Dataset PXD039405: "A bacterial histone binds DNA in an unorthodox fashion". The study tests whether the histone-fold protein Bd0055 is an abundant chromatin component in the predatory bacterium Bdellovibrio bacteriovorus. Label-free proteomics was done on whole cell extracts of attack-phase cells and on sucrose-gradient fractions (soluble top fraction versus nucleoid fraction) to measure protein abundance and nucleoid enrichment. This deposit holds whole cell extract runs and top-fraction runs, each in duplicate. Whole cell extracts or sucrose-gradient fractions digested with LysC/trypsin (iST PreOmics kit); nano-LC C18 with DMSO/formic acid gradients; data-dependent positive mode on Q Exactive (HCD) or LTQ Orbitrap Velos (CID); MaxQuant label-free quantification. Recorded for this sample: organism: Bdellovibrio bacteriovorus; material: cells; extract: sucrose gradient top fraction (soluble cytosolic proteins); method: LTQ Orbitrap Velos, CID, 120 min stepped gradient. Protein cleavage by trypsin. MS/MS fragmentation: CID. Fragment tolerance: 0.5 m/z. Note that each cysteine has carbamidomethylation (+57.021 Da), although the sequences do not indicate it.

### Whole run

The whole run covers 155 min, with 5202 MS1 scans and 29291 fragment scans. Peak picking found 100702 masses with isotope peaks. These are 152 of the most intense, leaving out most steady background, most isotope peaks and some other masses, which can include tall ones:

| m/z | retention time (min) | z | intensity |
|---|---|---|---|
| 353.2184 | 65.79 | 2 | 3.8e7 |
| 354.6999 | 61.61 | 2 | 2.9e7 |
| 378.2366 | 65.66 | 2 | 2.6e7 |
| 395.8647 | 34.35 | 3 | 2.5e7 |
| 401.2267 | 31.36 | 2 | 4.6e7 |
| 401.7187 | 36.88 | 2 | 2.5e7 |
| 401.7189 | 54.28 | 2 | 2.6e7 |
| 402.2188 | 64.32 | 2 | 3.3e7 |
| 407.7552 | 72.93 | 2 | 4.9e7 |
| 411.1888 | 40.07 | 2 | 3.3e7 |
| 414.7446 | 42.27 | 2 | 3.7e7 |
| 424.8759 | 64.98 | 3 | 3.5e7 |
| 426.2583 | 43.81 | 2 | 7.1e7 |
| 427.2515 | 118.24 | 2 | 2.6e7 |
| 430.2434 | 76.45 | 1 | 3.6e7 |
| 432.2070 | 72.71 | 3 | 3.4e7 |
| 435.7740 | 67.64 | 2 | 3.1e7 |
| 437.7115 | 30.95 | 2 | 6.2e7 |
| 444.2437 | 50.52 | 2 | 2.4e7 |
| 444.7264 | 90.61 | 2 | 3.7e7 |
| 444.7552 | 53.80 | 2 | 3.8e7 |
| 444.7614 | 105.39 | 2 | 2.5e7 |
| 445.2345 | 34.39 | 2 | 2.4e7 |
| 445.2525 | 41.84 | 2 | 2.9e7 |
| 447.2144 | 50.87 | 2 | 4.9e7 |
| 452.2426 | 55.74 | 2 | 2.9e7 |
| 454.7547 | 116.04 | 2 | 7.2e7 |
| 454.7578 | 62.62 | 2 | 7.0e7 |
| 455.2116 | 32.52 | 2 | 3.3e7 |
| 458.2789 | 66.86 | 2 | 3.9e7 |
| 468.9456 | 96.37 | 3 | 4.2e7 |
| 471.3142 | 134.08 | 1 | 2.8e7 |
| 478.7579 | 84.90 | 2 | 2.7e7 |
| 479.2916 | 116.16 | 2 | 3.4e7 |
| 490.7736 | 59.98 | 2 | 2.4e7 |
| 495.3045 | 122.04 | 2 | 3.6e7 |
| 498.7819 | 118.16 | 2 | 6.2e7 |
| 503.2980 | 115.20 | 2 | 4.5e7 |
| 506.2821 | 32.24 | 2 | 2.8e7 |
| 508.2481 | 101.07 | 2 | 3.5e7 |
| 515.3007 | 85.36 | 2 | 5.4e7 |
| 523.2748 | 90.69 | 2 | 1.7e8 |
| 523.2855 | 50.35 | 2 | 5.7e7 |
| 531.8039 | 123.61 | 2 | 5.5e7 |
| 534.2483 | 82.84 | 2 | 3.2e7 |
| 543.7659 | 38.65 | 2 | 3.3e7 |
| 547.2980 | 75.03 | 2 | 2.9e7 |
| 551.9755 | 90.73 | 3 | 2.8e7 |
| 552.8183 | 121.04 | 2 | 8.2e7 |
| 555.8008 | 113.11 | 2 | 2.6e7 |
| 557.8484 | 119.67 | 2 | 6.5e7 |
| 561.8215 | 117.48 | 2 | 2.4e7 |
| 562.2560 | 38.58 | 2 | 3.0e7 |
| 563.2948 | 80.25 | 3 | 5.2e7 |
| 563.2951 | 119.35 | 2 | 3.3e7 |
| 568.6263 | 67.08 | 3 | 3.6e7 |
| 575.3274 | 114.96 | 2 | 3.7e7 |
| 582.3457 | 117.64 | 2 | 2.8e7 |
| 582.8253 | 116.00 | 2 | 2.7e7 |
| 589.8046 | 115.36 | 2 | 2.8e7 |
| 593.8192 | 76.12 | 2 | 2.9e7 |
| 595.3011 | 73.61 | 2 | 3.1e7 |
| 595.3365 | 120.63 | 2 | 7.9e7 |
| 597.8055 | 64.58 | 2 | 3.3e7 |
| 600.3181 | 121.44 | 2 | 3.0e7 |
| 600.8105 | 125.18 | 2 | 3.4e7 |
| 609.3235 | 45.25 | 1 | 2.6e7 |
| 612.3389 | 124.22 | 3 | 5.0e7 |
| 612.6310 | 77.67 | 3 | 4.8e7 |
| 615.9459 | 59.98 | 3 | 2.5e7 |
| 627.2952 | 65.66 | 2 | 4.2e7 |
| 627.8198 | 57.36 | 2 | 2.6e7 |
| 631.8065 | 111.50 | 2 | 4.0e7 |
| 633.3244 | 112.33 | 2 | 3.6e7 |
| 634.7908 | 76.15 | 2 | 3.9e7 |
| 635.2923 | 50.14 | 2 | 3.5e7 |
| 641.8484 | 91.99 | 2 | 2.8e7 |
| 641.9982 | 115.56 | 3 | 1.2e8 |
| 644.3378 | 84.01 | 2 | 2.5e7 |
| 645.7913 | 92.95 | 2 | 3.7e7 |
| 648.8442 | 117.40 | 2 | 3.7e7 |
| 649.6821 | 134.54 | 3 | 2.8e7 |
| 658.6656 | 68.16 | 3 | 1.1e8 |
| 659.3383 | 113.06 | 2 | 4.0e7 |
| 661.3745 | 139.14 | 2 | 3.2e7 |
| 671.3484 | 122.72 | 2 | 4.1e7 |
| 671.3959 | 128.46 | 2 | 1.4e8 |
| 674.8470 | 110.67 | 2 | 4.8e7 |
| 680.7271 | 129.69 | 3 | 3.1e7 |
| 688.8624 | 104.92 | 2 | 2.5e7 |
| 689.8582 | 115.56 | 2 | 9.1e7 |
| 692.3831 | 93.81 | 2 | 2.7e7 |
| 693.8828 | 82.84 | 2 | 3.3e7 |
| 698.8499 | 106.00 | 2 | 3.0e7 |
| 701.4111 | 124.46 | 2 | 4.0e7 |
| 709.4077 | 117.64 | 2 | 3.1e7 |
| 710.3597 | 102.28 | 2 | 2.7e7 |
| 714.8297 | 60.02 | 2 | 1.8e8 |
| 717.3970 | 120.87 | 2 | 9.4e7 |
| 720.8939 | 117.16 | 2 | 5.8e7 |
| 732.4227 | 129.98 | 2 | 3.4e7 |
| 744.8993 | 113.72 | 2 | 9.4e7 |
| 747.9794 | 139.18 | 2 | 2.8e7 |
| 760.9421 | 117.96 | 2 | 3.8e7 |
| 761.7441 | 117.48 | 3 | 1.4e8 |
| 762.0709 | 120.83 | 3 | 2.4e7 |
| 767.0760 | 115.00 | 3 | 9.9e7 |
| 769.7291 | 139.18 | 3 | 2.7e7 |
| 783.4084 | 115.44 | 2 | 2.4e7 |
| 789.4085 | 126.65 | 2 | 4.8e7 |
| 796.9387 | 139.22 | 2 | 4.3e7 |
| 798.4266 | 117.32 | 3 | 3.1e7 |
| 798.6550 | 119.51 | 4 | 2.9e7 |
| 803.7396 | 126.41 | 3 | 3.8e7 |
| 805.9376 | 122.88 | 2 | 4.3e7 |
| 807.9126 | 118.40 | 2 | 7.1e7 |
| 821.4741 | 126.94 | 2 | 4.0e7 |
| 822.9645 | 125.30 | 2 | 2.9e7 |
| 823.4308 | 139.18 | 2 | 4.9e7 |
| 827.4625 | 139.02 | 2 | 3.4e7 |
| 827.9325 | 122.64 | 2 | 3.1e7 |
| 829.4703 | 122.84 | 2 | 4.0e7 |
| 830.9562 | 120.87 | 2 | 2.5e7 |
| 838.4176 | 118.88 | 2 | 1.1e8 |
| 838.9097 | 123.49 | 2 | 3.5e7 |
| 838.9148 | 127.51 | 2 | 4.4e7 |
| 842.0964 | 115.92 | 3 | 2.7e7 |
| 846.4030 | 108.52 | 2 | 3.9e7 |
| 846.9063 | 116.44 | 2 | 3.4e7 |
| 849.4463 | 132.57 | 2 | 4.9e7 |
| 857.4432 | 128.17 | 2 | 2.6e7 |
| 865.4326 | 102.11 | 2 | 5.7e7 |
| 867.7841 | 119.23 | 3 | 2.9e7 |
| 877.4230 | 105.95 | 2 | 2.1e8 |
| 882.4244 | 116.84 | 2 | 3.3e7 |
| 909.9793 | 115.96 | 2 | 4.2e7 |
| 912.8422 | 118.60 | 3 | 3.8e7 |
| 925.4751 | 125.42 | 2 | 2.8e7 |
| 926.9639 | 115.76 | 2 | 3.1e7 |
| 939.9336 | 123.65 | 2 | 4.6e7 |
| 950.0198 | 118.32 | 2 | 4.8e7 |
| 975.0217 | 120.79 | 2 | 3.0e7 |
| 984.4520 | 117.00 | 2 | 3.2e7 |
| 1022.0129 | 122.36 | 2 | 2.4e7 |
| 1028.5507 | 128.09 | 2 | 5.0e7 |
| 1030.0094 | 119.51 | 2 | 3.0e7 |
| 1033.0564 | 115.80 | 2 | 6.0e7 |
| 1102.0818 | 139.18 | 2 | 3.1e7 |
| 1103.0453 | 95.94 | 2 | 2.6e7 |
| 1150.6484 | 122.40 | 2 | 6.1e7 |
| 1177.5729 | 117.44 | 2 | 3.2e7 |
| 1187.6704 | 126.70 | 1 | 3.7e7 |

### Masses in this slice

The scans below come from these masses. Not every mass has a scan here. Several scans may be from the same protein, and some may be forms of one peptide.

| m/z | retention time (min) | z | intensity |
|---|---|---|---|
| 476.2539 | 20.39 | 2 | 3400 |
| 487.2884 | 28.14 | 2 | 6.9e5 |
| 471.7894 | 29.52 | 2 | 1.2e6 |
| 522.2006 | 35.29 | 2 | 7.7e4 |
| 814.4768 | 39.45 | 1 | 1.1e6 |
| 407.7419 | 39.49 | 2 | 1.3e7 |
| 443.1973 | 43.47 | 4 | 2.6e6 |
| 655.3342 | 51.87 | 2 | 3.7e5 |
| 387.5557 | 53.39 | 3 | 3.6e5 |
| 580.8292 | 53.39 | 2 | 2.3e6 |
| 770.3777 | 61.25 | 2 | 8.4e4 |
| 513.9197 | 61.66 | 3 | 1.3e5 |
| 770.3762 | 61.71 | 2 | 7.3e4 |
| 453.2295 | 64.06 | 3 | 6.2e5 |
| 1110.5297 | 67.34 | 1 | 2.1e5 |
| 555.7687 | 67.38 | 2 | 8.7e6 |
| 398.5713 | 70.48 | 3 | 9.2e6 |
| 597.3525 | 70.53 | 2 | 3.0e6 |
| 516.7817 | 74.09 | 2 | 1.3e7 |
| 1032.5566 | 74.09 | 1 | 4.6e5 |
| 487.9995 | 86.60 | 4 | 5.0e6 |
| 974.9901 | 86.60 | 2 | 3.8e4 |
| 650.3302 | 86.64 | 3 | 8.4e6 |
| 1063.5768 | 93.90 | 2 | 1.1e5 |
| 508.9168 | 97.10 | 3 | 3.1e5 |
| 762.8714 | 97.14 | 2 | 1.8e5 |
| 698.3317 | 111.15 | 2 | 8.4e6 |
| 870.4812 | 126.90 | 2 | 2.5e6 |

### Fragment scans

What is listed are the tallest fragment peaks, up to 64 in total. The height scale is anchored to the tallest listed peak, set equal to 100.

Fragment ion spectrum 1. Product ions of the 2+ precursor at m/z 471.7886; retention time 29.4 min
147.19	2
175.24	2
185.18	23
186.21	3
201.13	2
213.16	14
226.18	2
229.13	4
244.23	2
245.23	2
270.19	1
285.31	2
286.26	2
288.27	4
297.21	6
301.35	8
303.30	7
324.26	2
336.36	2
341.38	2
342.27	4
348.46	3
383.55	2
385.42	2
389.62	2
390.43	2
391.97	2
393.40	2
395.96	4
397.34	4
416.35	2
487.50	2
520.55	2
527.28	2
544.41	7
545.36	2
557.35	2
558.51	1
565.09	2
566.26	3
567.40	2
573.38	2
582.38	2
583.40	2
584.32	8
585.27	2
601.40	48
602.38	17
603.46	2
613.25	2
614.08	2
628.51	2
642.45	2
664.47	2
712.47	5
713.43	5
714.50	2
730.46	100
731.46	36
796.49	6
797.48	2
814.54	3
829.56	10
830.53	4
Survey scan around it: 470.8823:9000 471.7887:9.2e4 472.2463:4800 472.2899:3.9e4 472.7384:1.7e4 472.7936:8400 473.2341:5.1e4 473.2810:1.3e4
Sequence: IVEGQIRK, high, 99%
Protein: Elongation factor Ts (tsf, P61331)
Ion assignments: 147.19 -> y1+ | 185.18 -> a2+ | 213.16 -> b2+ | 301.35 -> y5++ | 303.30 -> y2+ | 342.27 -> b3+ | 544.41 -> y4+ | 545.36 -> y4+ iso1 | 584.32 -> y5-NH3+ | 585.27 -> y5-NH3+ iso1 | 601.40 -> y5+ | 602.38 -> y5+ iso1 | 712.47 -> y6-H2O+ | 713.43 -> y6-NH3+ | 714.50 -> y6-NH3+ iso1 | 730.46 -> y6+ | 731.46 -> y6+ iso1 | 796.49 -> b7+ | 797.48 -> b7+ iso1 | 829.56 -> y7+ | 830.53 -> y7+ iso1

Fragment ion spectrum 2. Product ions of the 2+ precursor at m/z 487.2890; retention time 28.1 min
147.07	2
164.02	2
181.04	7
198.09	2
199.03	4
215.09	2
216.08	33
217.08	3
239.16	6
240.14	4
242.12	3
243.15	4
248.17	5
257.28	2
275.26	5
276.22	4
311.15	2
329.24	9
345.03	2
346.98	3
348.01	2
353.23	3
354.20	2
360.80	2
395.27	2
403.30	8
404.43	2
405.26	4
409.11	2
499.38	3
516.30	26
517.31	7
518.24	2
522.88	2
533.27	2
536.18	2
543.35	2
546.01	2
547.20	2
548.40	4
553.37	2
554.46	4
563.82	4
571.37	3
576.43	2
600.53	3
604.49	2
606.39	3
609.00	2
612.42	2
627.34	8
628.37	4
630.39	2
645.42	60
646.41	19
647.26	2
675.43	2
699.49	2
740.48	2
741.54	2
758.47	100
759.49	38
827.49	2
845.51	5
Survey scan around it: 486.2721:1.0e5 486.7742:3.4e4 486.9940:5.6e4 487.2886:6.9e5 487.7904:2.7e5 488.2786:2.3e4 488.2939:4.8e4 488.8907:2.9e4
Sequence: SQIEIQKK, high, 99%
Protein: OmpH protein (ompH, Q6MMX8)
Ion assignments: 147.07 -> y1+ | 198.09 -> b2-H2O+ | 199.03 -> b2-NH3+ | 216.08 -> b2+ | 257.28 -> y2-H2O+ | 275.26 -> y2+ | 311.15 -> b3-H2O+ | 329.24 -> b3+ | 403.30 -> y3+ | 404.43 -> y3+ iso1 | 499.38 -> y4-NH3+ | 516.30 -> y4+ | 517.31 -> y4+ iso1 | 571.37 -> b5+ | 627.34 -> y5-H2O+ | 645.42 -> y5+ | 646.41 -> y5+ iso1 | 740.48 -> y6-H2O+ | 758.47 -> y6+ | 759.49 -> y6+ iso1 | 827.49 -> b7+

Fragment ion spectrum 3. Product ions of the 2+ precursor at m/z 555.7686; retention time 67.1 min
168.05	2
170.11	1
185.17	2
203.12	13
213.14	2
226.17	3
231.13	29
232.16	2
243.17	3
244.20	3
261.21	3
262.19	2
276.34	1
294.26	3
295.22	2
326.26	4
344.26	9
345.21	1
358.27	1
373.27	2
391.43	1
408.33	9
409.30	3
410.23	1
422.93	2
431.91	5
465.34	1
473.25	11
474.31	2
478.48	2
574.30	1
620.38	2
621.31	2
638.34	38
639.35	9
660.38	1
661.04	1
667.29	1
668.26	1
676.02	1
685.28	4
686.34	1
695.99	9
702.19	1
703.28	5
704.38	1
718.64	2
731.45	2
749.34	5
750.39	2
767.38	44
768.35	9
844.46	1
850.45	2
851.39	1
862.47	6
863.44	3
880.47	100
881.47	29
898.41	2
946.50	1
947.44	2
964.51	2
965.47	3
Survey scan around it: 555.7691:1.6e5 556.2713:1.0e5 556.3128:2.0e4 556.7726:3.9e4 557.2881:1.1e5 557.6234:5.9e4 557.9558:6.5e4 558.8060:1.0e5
Sequence: TELETEFNK, high, 99%
Protein: OmpH protein (ompH, Q6MMX8)
Ion assignments: 203.12 -> a2+ | 231.13 -> b2+ | 243.17 -> y2-H2O+ | 261.21 -> y2+ | 326.26 -> b3-H2O+ | 344.26 -> b3+ | 408.33 -> y3+ | 409.30 -> y3+ iso1 | 473.25 -> b4+ | 474.31 -> b4+ iso1 | 621.31 -> y5-NH3+ | 638.34 -> y5+ | 639.35 -> y5+ iso1 | 685.28 -> b6-H2O+ | 686.34 -> b6-H2O+ iso1 | 703.28 -> b6+ | 704.38 -> b6+ iso1 | 749.34 -> y6-H2O+ | 767.38 -> y6+ | 768.35 -> y6+ iso1 | 862.47 -> y7-H2O+ | 880.47 -> y7+ | 881.47 -> y7+ iso1

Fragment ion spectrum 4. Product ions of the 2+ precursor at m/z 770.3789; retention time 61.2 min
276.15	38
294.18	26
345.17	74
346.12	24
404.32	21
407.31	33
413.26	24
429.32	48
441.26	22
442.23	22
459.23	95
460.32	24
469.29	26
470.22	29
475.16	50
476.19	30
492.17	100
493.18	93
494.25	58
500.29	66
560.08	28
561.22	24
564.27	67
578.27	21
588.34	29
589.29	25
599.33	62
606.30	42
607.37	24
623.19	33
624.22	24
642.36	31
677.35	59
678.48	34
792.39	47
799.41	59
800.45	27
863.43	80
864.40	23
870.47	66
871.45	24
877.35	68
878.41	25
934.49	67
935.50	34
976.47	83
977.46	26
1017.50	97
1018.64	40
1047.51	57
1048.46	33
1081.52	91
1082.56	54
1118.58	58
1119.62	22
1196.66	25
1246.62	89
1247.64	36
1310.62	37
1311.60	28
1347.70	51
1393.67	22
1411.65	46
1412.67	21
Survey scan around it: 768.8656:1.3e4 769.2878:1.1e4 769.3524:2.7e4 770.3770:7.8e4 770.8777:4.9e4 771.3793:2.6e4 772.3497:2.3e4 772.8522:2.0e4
Sequence: KTNDFAAEVAAQM(+15.99)K, high, 99%
Protein: Elongation factor Ts (tsf, P61331)
Ion assignments: 276.15 -> y2-H2O+ | 294.18 -> y2+ | 441.26 -> b4-H2O+ | 442.23 -> b4-NH3+ | 459.23 -> b4+ | 460.32 -> b4+ iso1 | 475.16 -> y4-H2O+ | 564.27 -> y5+ | 578.27 -> a5+ | 588.34 -> b5-H2O+ | 606.30 -> b5+ | 677.35 -> b6+ | 678.48 -> b6+ iso1 | 792.39 -> y7+ | 863.43 -> y8+ | 864.40 -> y8+ iso1 | 877.35 -> b8+ | 878.41 -> b8+ iso1 | 934.49 -> y9+ | 935.50 -> y9+ iso1 | 976.47 -> b9+ | 977.46 -> b9+ iso1 | 1047.51 -> b10+ | 1048.46 -> b10+ iso1 | 1081.52 -> y10+ | 1082.56 -> y10+ iso1 | 1118.58 -> b11+ | 1119.62 -> b11+ iso1 | 1196.66 -> y11+ | 1246.62 -> b12+ | 1247.64 -> b12+ iso1 | 1310.62 -> y12+ | 1311.60 -> y12+ iso1 | 1393.67 -> b13+ | 1411.65 -> y13+ | 1412.67 -> y13+ iso1

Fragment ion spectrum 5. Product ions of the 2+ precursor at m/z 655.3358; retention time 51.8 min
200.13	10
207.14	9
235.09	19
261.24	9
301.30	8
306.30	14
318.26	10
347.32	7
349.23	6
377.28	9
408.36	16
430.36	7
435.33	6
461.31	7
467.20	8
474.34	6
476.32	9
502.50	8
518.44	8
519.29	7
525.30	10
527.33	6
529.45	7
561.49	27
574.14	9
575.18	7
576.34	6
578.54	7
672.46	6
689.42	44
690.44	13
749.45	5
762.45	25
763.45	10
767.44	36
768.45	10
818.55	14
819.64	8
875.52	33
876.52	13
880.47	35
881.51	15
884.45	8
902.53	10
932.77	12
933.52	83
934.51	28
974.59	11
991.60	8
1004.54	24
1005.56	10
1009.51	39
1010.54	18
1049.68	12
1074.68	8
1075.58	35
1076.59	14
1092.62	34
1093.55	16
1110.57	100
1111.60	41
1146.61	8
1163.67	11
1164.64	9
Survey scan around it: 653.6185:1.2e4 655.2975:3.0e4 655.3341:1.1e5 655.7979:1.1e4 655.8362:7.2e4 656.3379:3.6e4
Compared with scan 3, this peptide measures about 199.13 Da heavier. The peaks in common include scan 3's y2+, y3+, y6+ and y7+. Shifted by that mass: scan 3's b2+ to 430.36 (b4+ here), b4+ to 672.46 (b6+ here), b6+ to 902.53 (b8+ here).
Sequence: AKTELETEFNK, high, 99%
Protein: OmpH protein (ompH, Q6MMX8)
Ion assignments: 200.13 -> b2+ | 261.24 -> y2+ | 301.30 -> b3+ | 408.36 -> y3+ | 430.36 -> b4+ | 525.30 -> b5-H2O+ | 672.46 -> b6+ | 749.45 -> y6-H2O+ | 767.44 -> y6+ | 768.45 -> y6+ iso1 | 880.47 -> y7+ | 881.51 -> y7+ iso1 | 884.45 -> b8-H2O+ | 902.53 -> b8+ | 1009.51 -> y8+ | 1010.54 -> y8+ iso1 | 1049.68 -> b9+ | 1110.57 -> y9+ | 1111.60 -> y9+ iso1 | 1146.61 -> b10-NH3+ | 1163.67 -> b10+ | 1164.64 -> b10+ iso1

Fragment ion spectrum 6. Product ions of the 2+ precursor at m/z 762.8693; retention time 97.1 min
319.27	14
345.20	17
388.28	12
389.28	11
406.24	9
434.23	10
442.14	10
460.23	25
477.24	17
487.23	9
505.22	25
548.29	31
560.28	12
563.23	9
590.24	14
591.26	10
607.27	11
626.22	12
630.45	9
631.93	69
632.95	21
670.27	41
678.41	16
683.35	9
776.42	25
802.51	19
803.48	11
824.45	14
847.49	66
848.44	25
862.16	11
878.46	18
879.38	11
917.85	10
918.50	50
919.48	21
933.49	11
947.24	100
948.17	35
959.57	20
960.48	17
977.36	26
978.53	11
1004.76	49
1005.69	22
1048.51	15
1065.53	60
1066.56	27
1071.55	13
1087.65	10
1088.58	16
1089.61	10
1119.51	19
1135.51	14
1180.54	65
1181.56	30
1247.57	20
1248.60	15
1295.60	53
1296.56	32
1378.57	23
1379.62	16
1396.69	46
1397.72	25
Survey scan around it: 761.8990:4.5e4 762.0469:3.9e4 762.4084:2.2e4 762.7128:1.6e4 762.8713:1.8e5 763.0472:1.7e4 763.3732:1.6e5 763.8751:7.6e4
Compared with scan 4, the neutral mass is about 15.02 Da lighter. Shifted by that mass: scan 4's b13+ to 1378.57, y12+ to 1295.60, y13+ to 1396.69.
Sequence: KTN(+0.98)DFAAEVAAQMK, high, 98%
Protein: Elongation factor Ts (tsf, P61331)
Ion assignments: 345.20 -> b3+ | 388.28 -> y3-H2O+ | 406.24 -> y3+ | 442.14 -> b4-H2O+ | 460.23 -> b4+ | 477.24 -> y4+ | 548.29 -> y5+ | 560.28 -> b11++ | 590.24 -> b5-NH3+ | 607.27 -> b5+ | 678.41 -> b6+ | 776.42 -> y7+ | 847.49 -> y8+ | 848.44 -> y8+ iso1 | 878.46 -> b8+ | 879.38 -> b8+ iso1 | 918.50 -> y9+ | 919.48 -> y9+ iso1 | 977.36 -> b9+ | 978.53 -> b9+ iso1 | 1048.51 -> b10+ | 1065.53 -> y10+ | 1066.56 -> y10+ iso1 | 1119.51 -> b11+ | 1180.54 -> y11+ | 1181.56 -> y11+ iso1 | 1247.57 -> b12+ | 1248.60 -> b12+ iso1 | 1295.60 -> y12+ | 1296.56 -> y12+ iso1 | 1378.57 -> b13+ | 1396.69 -> y13+ | 1397.72 -> y13+ iso1

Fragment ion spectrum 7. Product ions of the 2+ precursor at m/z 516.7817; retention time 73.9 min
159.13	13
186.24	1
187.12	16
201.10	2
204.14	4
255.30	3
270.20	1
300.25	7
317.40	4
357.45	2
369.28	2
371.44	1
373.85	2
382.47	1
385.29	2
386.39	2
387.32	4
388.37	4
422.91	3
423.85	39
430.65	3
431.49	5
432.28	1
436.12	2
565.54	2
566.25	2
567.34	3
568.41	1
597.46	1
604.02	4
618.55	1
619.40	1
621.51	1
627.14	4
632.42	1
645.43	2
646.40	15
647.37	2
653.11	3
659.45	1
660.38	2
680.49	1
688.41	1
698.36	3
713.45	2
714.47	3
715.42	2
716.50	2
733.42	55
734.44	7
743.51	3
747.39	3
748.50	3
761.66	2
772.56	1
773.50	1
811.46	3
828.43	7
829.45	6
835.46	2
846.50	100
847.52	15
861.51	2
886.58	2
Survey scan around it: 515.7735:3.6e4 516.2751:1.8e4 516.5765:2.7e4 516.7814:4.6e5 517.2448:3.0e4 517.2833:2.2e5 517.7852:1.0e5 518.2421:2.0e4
Sequence: SVLSEEALGK, high, 99%
Protein: OmpH protein (ompH, Q6MMX8)
Ion assignments: 159.13 -> a2+ | 187.12 -> b2+ | 204.14 -> y2+ | 317.40 -> y3+ | 387.32 -> b4+ | 423.85 -> y8++ | 646.40 -> y6+ | 647.37 -> y6+ iso1 | 698.36 -> b7-H2O+ | 733.42 -> y7+ | 734.44 -> y7+ iso1 | 811.46 -> b8-H2O+ | 828.43 -> y8-H2O+ | 846.50 -> y8+ | 847.52 -> y8+ iso1

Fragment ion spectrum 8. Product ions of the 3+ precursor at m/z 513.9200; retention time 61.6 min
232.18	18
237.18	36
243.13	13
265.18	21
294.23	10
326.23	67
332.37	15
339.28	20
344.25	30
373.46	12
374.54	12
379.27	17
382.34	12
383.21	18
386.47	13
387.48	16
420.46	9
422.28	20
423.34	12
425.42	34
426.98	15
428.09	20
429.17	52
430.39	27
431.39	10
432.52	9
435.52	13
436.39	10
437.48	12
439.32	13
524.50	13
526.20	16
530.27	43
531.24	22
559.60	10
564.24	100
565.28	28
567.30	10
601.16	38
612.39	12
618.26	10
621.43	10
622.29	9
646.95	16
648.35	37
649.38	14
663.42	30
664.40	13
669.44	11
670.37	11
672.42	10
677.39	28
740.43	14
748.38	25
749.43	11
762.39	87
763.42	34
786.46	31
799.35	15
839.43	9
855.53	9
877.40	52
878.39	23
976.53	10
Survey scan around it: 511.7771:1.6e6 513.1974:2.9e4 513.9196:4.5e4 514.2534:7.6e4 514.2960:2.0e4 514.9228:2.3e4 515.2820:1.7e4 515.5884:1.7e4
Same neutral mass as scan 4, at another charge and at about the same time. Shared peaks include scan 4's b6+, b8+, b9+, y2+ and y5+.
Sequence: KTNDFAAEVAAQM(+15.99)K, high, 99%
Protein: Elongation factor Ts (tsf, P61331)
Ion assignments: 294.23 -> y2+ | 326.23 -> b3-H2O+ | 332.37 -> y6++ | 339.28 -> b6++ | 344.25 -> b3+ | 422.28 -> y3+ | 439.32 -> b8++ | 524.50 -> b10++ | 564.24 -> y5+ | 565.28 -> y5+ iso1 | 663.42 -> y6+ | 664.40 -> y6+ iso1 | 677.39 -> b6+ | 748.38 -> b7+ | 749.43 -> b7+ iso1 | 877.40 -> b8+ | 878.39 -> b8+ iso1 | 976.53 -> b9+

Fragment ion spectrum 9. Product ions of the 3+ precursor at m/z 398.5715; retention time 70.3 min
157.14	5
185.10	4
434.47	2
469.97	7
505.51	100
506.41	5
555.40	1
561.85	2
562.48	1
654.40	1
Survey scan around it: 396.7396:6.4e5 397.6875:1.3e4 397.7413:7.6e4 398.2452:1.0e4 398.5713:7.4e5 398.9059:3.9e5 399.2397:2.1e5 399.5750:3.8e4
Sequence: ALAANVVSHLAK, high, 99%
Protein: Elongation factor Ts (tsf, P61331)
Ion assignments: 157.14 -> a2+ | 185.10 -> b2+ | 469.97 -> y9++ | 505.51 -> y10++ | 555.40 -> y5+ | 654.40 -> y6+

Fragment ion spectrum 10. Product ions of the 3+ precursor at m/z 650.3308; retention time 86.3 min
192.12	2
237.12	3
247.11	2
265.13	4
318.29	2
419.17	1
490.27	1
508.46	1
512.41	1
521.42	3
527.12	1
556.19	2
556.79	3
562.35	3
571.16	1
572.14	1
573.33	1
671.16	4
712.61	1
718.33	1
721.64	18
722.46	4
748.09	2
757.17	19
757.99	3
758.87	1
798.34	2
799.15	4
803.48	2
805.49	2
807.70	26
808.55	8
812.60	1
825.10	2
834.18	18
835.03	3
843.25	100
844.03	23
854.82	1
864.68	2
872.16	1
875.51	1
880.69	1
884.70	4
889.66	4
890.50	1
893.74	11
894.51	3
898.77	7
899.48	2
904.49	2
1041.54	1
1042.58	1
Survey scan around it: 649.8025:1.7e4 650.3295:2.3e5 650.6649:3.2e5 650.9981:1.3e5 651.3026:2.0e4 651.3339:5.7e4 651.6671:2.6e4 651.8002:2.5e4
Sequence: YTATATSLVHTYLHGEGK, high, 99%
Protein: Elongation factor Ts (tsf, P61331)
Ion assignments: 237.12 -> a2+ | 247.11 -> b2-H2O+ | 265.13 -> b2+ | 521.42 -> y9++ | 671.16 -> y12++ | 721.64 -> y13++ | 748.09 -> y14-H2O++ | 757.17 -> y14++ | 807.70 -> y15++ | 834.18 -> y16-H2O++ | 843.25 -> y16++ | 884.70 -> y17-H2O++ | 893.74 -> y17++

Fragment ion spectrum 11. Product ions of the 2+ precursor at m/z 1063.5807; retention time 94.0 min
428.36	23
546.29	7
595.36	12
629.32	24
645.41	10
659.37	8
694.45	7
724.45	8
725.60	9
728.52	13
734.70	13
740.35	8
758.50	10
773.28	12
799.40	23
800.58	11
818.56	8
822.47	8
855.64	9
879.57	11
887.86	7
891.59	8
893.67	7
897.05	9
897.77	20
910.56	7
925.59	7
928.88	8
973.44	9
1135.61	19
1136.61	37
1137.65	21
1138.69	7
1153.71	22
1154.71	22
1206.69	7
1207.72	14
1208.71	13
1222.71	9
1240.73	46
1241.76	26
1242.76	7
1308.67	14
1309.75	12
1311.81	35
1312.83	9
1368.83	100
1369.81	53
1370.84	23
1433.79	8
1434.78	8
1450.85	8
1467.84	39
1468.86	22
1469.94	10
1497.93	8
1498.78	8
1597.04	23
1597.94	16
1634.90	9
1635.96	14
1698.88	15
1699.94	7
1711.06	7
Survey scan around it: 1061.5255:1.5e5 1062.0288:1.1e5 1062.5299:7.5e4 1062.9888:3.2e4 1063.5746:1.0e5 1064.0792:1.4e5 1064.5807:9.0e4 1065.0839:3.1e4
Sequence: IGVM(+15.99)IEVGASKPEAVSNPALK, high, 98%
Protein: Elongation factor Ts (tsf, P61331)
Ion assignments: 428.36 -> y4+ | 629.32 -> y6+ | 659.37 -> b6+ | 725.60 -> y15-H2O++ | 728.52 -> y7+ | 734.70 -> y15++ | 740.35 -> b7-H2O+ | 758.50 -> b7+ | 799.40 -> y8+ or y16++ | 855.64 -> y17++ | 910.56 -> y9-H2O+ | 973.44 -> b10+ | 1135.61 -> y11-H2O+ | 1136.61 -> y11-NH3+ | 1137.65 -> y11-NH3+ iso1 | 1153.71 -> y11+ | 1222.71 -> y12-H2O+ | 1240.73 -> y12+ | 1241.76 -> y12+ iso1 | 1311.81 -> y13+ | 1312.83 -> y13+ iso1 | 1368.83 -> y14+ | 1369.81 -> y14+ iso1 | 1450.85 -> y15-NH3+ | 1467.84 -> y15+ | 1468.86 -> y15+ iso1 | 1497.93 -> b15+ | 1498.78 -> b15+ iso1 | 1597.04 -> y16+ | 1597.94 -> y16+ iso1 | 1698.88 -> b17+ | 1699.94 -> b17+ iso1

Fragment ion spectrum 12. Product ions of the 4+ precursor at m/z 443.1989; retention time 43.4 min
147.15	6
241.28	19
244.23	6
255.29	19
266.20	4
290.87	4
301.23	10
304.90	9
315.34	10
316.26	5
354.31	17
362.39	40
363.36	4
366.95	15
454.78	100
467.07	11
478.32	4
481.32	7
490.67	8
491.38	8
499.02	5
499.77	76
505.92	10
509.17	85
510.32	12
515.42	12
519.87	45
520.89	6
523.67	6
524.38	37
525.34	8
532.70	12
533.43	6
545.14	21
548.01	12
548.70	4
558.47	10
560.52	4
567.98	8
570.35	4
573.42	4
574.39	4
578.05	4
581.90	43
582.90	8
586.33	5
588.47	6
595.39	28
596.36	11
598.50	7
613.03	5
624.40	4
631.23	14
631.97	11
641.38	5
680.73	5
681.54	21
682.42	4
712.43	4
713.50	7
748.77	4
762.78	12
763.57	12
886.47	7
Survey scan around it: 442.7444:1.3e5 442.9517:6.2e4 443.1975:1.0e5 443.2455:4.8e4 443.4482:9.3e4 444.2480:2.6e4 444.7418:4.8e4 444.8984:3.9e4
Sequence: unidentified

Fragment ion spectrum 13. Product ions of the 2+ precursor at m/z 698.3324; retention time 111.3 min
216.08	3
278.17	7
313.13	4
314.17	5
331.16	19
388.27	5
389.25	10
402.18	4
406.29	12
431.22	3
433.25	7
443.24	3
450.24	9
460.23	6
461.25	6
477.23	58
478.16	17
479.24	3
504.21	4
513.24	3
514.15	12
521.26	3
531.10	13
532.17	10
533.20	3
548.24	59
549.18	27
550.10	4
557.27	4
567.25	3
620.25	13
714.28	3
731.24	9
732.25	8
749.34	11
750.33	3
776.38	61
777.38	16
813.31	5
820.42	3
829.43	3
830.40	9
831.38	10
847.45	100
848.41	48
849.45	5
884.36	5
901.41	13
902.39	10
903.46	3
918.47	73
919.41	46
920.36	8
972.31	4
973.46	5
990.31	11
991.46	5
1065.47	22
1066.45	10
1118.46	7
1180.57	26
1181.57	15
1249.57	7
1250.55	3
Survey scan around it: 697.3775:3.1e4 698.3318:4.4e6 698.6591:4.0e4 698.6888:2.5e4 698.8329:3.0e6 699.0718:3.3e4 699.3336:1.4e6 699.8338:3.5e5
Compared with scan 6, this peptide measures about 129.07 Da lighter. Recurring here: that scan's y3+, y4+, y5+, y7+, y8+, y9+, y10+ and y11+. Moved by the same mass: scan 6's b3+ to 216.08 (b2+ here), b4+ to 331.16 (b3+ here), b5+ to 478.16 (b4+ here), b6+ to 549.18 (b5+ here), b8+ to 749.34 (b7+ here).
Sequence: TNDFAAEVAAQMK, high, 99%
Protein: Elongation factor Ts (tsf, P61331)
Ion assignments: 216.08 -> b2+ | 278.17 -> y2+ | 313.13 -> b3-H2O+ | 314.17 -> b3-NH3+ | 331.16 -> b3+ | 388.27 -> y3-H2O+ | 406.29 -> y3+ | 450.24 -> a4+ | 477.23 -> y4+ | 478.16 -> b4+ | 479.24 -> b4+ iso1 | 521.26 -> a5+ | 548.24 -> y5+ | 549.18 -> b5+ | 550.10 -> b5+ iso1 | 620.25 -> b6+ | 731.24 -> b7-H2O+ | 749.34 -> b7+ | 750.33 -> b7+ iso1 | 776.38 -> y7+ | 777.38 -> y7+ iso1 | 820.42 -> a8+ | 829.43 -> y8-H2O+ | 830.40 -> b8-H2O+ or y8-NH3+ | 831.38 -> b8-NH3+ | 847.45 -> y8+ | 901.41 -> b9-H2O+ or y9-NH3+ | 918.47 -> y9+ | 973.46 -> b10-NH3+ | 990.31 -> b10+ | 991.46 -> b10+ iso1 | 1065.47 -> y10+ | 1066.45 -> y10+ iso1 | 1118.46 -> b11+ | 1180.57 -> y11+ | 1181.57 -> y11+ iso1 | 1249.57 -> b12+ | 1250.55 -> b12+ iso1

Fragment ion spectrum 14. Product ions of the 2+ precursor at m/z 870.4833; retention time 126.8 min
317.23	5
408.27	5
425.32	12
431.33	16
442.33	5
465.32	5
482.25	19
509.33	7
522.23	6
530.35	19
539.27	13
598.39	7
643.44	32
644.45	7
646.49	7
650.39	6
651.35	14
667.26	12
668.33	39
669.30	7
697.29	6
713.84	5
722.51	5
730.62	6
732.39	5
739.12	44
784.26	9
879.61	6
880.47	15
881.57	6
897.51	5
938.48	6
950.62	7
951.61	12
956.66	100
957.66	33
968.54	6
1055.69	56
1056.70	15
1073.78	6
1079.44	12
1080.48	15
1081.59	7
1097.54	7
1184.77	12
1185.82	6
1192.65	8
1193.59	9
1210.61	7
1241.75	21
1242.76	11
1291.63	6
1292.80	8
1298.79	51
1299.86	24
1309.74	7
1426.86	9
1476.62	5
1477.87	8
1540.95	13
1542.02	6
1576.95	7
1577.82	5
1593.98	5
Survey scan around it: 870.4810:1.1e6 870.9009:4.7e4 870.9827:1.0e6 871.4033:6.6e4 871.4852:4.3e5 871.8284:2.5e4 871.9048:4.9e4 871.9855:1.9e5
Sequence: no reliable match

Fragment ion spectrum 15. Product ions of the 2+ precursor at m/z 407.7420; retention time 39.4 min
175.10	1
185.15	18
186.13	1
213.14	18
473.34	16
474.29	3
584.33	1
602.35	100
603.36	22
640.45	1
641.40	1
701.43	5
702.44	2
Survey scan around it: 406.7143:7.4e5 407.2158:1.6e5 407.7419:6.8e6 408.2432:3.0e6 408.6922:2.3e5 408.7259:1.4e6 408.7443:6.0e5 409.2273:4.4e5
Against scan 1, this peptide measures about 128.09 Da lighter. Recurring here: that scan's b2+. Shifted by that mass: scan 1's y2+ to 175.10 (y1+ here), y5+ to 473.34 (y4+ here), y6+ to 602.35 (y5+ here), y7+ to 701.43 (y6+ here).
Sequence: IVEGQIR, fairly high, 95%
Protein: Elongation factor Ts (tsf, P61331)
Ion assignments: 175.10 -> y1+ | 185.15 -> a2+ | 213.14 -> b2+ | 473.34 -> y4+ | 474.29 -> y4+ iso1 | 584.33 -> y5-H2O+ | 602.35 -> y5+ | 603.36 -> y5+ iso1 | 640.45 -> b6+ | 701.43 -> y6+ | 702.44 -> y6+ iso1

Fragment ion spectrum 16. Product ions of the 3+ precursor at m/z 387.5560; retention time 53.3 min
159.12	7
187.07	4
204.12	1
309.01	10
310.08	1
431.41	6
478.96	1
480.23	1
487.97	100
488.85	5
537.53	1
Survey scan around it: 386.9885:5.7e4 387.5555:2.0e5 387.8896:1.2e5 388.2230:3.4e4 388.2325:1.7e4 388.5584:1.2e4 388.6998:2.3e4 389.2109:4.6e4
Sequence: SVLSEEALGKK, fairly high, 90%
Protein: OmpH protein (ompH, Q6MMX8)
Ion assignments: 159.12 -> a2+ | 187.07 -> b2+ | 431.41 -> y8++ | 487.97 -> y9++

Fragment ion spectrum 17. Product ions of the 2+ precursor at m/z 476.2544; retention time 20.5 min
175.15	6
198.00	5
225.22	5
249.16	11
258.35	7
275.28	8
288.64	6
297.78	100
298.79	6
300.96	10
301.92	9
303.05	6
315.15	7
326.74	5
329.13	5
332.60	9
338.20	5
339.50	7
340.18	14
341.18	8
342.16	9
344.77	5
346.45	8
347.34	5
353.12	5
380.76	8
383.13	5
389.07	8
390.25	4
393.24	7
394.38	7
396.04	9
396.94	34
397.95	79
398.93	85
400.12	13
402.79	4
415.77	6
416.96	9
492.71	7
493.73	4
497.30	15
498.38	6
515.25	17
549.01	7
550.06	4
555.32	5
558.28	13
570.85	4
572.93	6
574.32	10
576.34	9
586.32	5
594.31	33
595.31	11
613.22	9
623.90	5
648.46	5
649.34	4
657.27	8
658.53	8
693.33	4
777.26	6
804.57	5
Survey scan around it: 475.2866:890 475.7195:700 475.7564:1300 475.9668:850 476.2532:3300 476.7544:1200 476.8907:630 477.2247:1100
Sequence: unidentified

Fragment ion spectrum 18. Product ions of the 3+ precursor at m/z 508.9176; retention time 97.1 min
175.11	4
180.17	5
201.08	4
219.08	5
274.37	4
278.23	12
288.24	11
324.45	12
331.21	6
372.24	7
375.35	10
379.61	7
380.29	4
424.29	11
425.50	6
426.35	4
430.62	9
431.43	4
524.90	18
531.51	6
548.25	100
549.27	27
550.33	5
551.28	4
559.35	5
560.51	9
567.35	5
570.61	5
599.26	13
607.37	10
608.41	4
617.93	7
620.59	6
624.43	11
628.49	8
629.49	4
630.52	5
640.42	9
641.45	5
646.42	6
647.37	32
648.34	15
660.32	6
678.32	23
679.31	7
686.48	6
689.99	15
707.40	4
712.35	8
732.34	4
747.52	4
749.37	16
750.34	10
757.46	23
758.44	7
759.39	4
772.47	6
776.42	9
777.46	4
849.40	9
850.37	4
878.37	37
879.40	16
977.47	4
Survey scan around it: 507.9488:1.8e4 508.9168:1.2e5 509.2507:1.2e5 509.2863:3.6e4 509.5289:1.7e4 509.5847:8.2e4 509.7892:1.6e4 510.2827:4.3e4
Same neutral mass as scan 6, in a different charge state and at about the same time. Shared peaks include scan 6's b5+, b6+, b8+, b9+, b11++, y5+ and y7+.
Sequence: KTN(+0.98)DFAAEVAAQMK, fairly high, 95%
Protein: Elongation factor Ts (tsf, P61331)
Ion assignments: 278.23 -> y2+ | 324.45 -> y6++ | 375.35 -> b7++ | 424.29 -> y8++ | 430.62 -> b8-H2O++ | 524.90 -> b10++ | 548.25 -> y5+ | 549.27 -> y5+ iso1 | 560.51 -> b11++ | 607.37 -> b5+ | 608.41 -> b5+ iso1 | 624.43 -> b12++ | 647.37 -> y6+ | 660.32 -> b6-H2O+ | 678.32 -> b6+ | 679.31 -> b6+ iso1 | 689.99 -> b13++ or y13-H2O++ | 732.34 -> b7-NH3+ | 749.37 -> b7+ | 750.34 -> b7+ iso1 | 776.42 -> y7+ | 777.46 -> y7+ iso1 | 878.37 -> b8+ | 879.40 -> b8+ iso1 | 977.47 -> b9+

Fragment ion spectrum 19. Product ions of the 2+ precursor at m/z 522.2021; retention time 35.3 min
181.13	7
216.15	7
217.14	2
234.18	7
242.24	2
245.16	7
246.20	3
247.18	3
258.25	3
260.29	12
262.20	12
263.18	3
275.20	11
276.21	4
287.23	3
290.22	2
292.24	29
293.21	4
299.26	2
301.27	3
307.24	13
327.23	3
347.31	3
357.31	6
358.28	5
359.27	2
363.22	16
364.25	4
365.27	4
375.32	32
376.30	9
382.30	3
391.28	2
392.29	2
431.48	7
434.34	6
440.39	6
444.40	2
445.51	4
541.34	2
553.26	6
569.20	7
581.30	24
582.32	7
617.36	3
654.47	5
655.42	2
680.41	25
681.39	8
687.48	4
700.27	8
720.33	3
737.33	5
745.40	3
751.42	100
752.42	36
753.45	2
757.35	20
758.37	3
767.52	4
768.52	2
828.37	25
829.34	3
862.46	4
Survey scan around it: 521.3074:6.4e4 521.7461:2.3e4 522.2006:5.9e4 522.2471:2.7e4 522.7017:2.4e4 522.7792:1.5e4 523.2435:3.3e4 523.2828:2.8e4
Sequence: TNAGM(+15.99)MDCK, low, 60%; TNAGMM(+15.99)DCK, very low, 30%
The fragments leave the site open.
Protein: Elongation factor Ts (tsf, P61331)
Ion assignments for the first candidate: 216.15 -> b2+ | 287.23 -> b3+ | 307.24 -> y2+ | 327.23 -> b4-NH3+ | 553.26 -> y4+ | 700.27 -> y5+ | 720.33 -> b7-NH3+ | 737.33 -> b7+ | 757.35 -> y6+ | 758.37 -> y6+ iso1 | 828.37 -> y7+ | 829.34 -> y7+ iso1

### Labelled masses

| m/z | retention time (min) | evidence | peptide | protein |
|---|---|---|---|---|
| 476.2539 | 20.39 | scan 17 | no label | - |
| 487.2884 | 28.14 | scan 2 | SQIEIQKK | ompH |
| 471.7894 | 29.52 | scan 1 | IVEGQIRK | tsf |
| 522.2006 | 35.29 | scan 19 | TNAGM(+15.99)MDCK (site uncertain) | tsf |
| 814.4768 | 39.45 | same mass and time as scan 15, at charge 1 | IVEGQIR | tsf |
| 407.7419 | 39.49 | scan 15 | IVEGQIR | tsf |
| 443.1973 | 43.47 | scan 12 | no label | - |
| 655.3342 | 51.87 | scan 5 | AKTELETEFNK | ompH |
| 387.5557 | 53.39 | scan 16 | SVLSEEALGKK | ompH |
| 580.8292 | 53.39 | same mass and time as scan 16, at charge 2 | SVLSEEALGKK | ompH |
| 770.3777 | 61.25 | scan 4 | KTNDFAAEVAAQM(+15.99)K | tsf |
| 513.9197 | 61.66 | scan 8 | KTNDFAAEVAAQM(+15.99)K | tsf |
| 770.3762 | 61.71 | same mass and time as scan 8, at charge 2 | KTNDFAAEVAAQM(+15.99)K | tsf |
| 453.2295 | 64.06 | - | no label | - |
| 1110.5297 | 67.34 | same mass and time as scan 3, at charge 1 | TELETEFNK | ompH |
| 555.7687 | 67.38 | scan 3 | TELETEFNK | ompH |
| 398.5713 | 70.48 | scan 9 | ALAANVVSHLAK | tsf |
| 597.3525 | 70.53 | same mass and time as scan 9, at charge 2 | ALAANVVSHLAK | tsf |
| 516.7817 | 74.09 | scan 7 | SVLSEEALGK | ompH |
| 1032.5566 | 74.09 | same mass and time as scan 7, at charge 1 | SVLSEEALGK | ompH |
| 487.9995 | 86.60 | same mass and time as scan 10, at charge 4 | YTATATSLVHTYLHGEGK | tsf |
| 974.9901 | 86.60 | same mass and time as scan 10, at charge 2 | YTATATSLVHTYLHGEGK | tsf |
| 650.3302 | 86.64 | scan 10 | YTATATSLVHTYLHGEGK | tsf |
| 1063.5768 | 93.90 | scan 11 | IGVM(+15.99)IEVGASKPEAVSNPALK | tsf |
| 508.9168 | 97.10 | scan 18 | KTN(+0.98)DFAAEVAAQMK | tsf |
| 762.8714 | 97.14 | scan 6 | KTN(+0.98)DFAAEVAAQMK | tsf |
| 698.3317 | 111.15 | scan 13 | TNDFAAEVAAQMK | tsf |
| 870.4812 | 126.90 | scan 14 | no label | - |

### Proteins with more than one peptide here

- Scans 1, 4, 6, 8, 9, 10, 11, 13, 15, 18 and 19: 8 peptides of Elongation factor Ts (tsf, P61331). These scans cover residues 15-23, 90-101, 144-182, 234-241 and 293-306 of its 308 residues.
- Scans 2, 3, 5, 7 and 16: 5 peptides of OmpH protein (ompH, Q6MMX8). These scans cover residues 41-51, 75-85 and 103-110 of its 166 residues.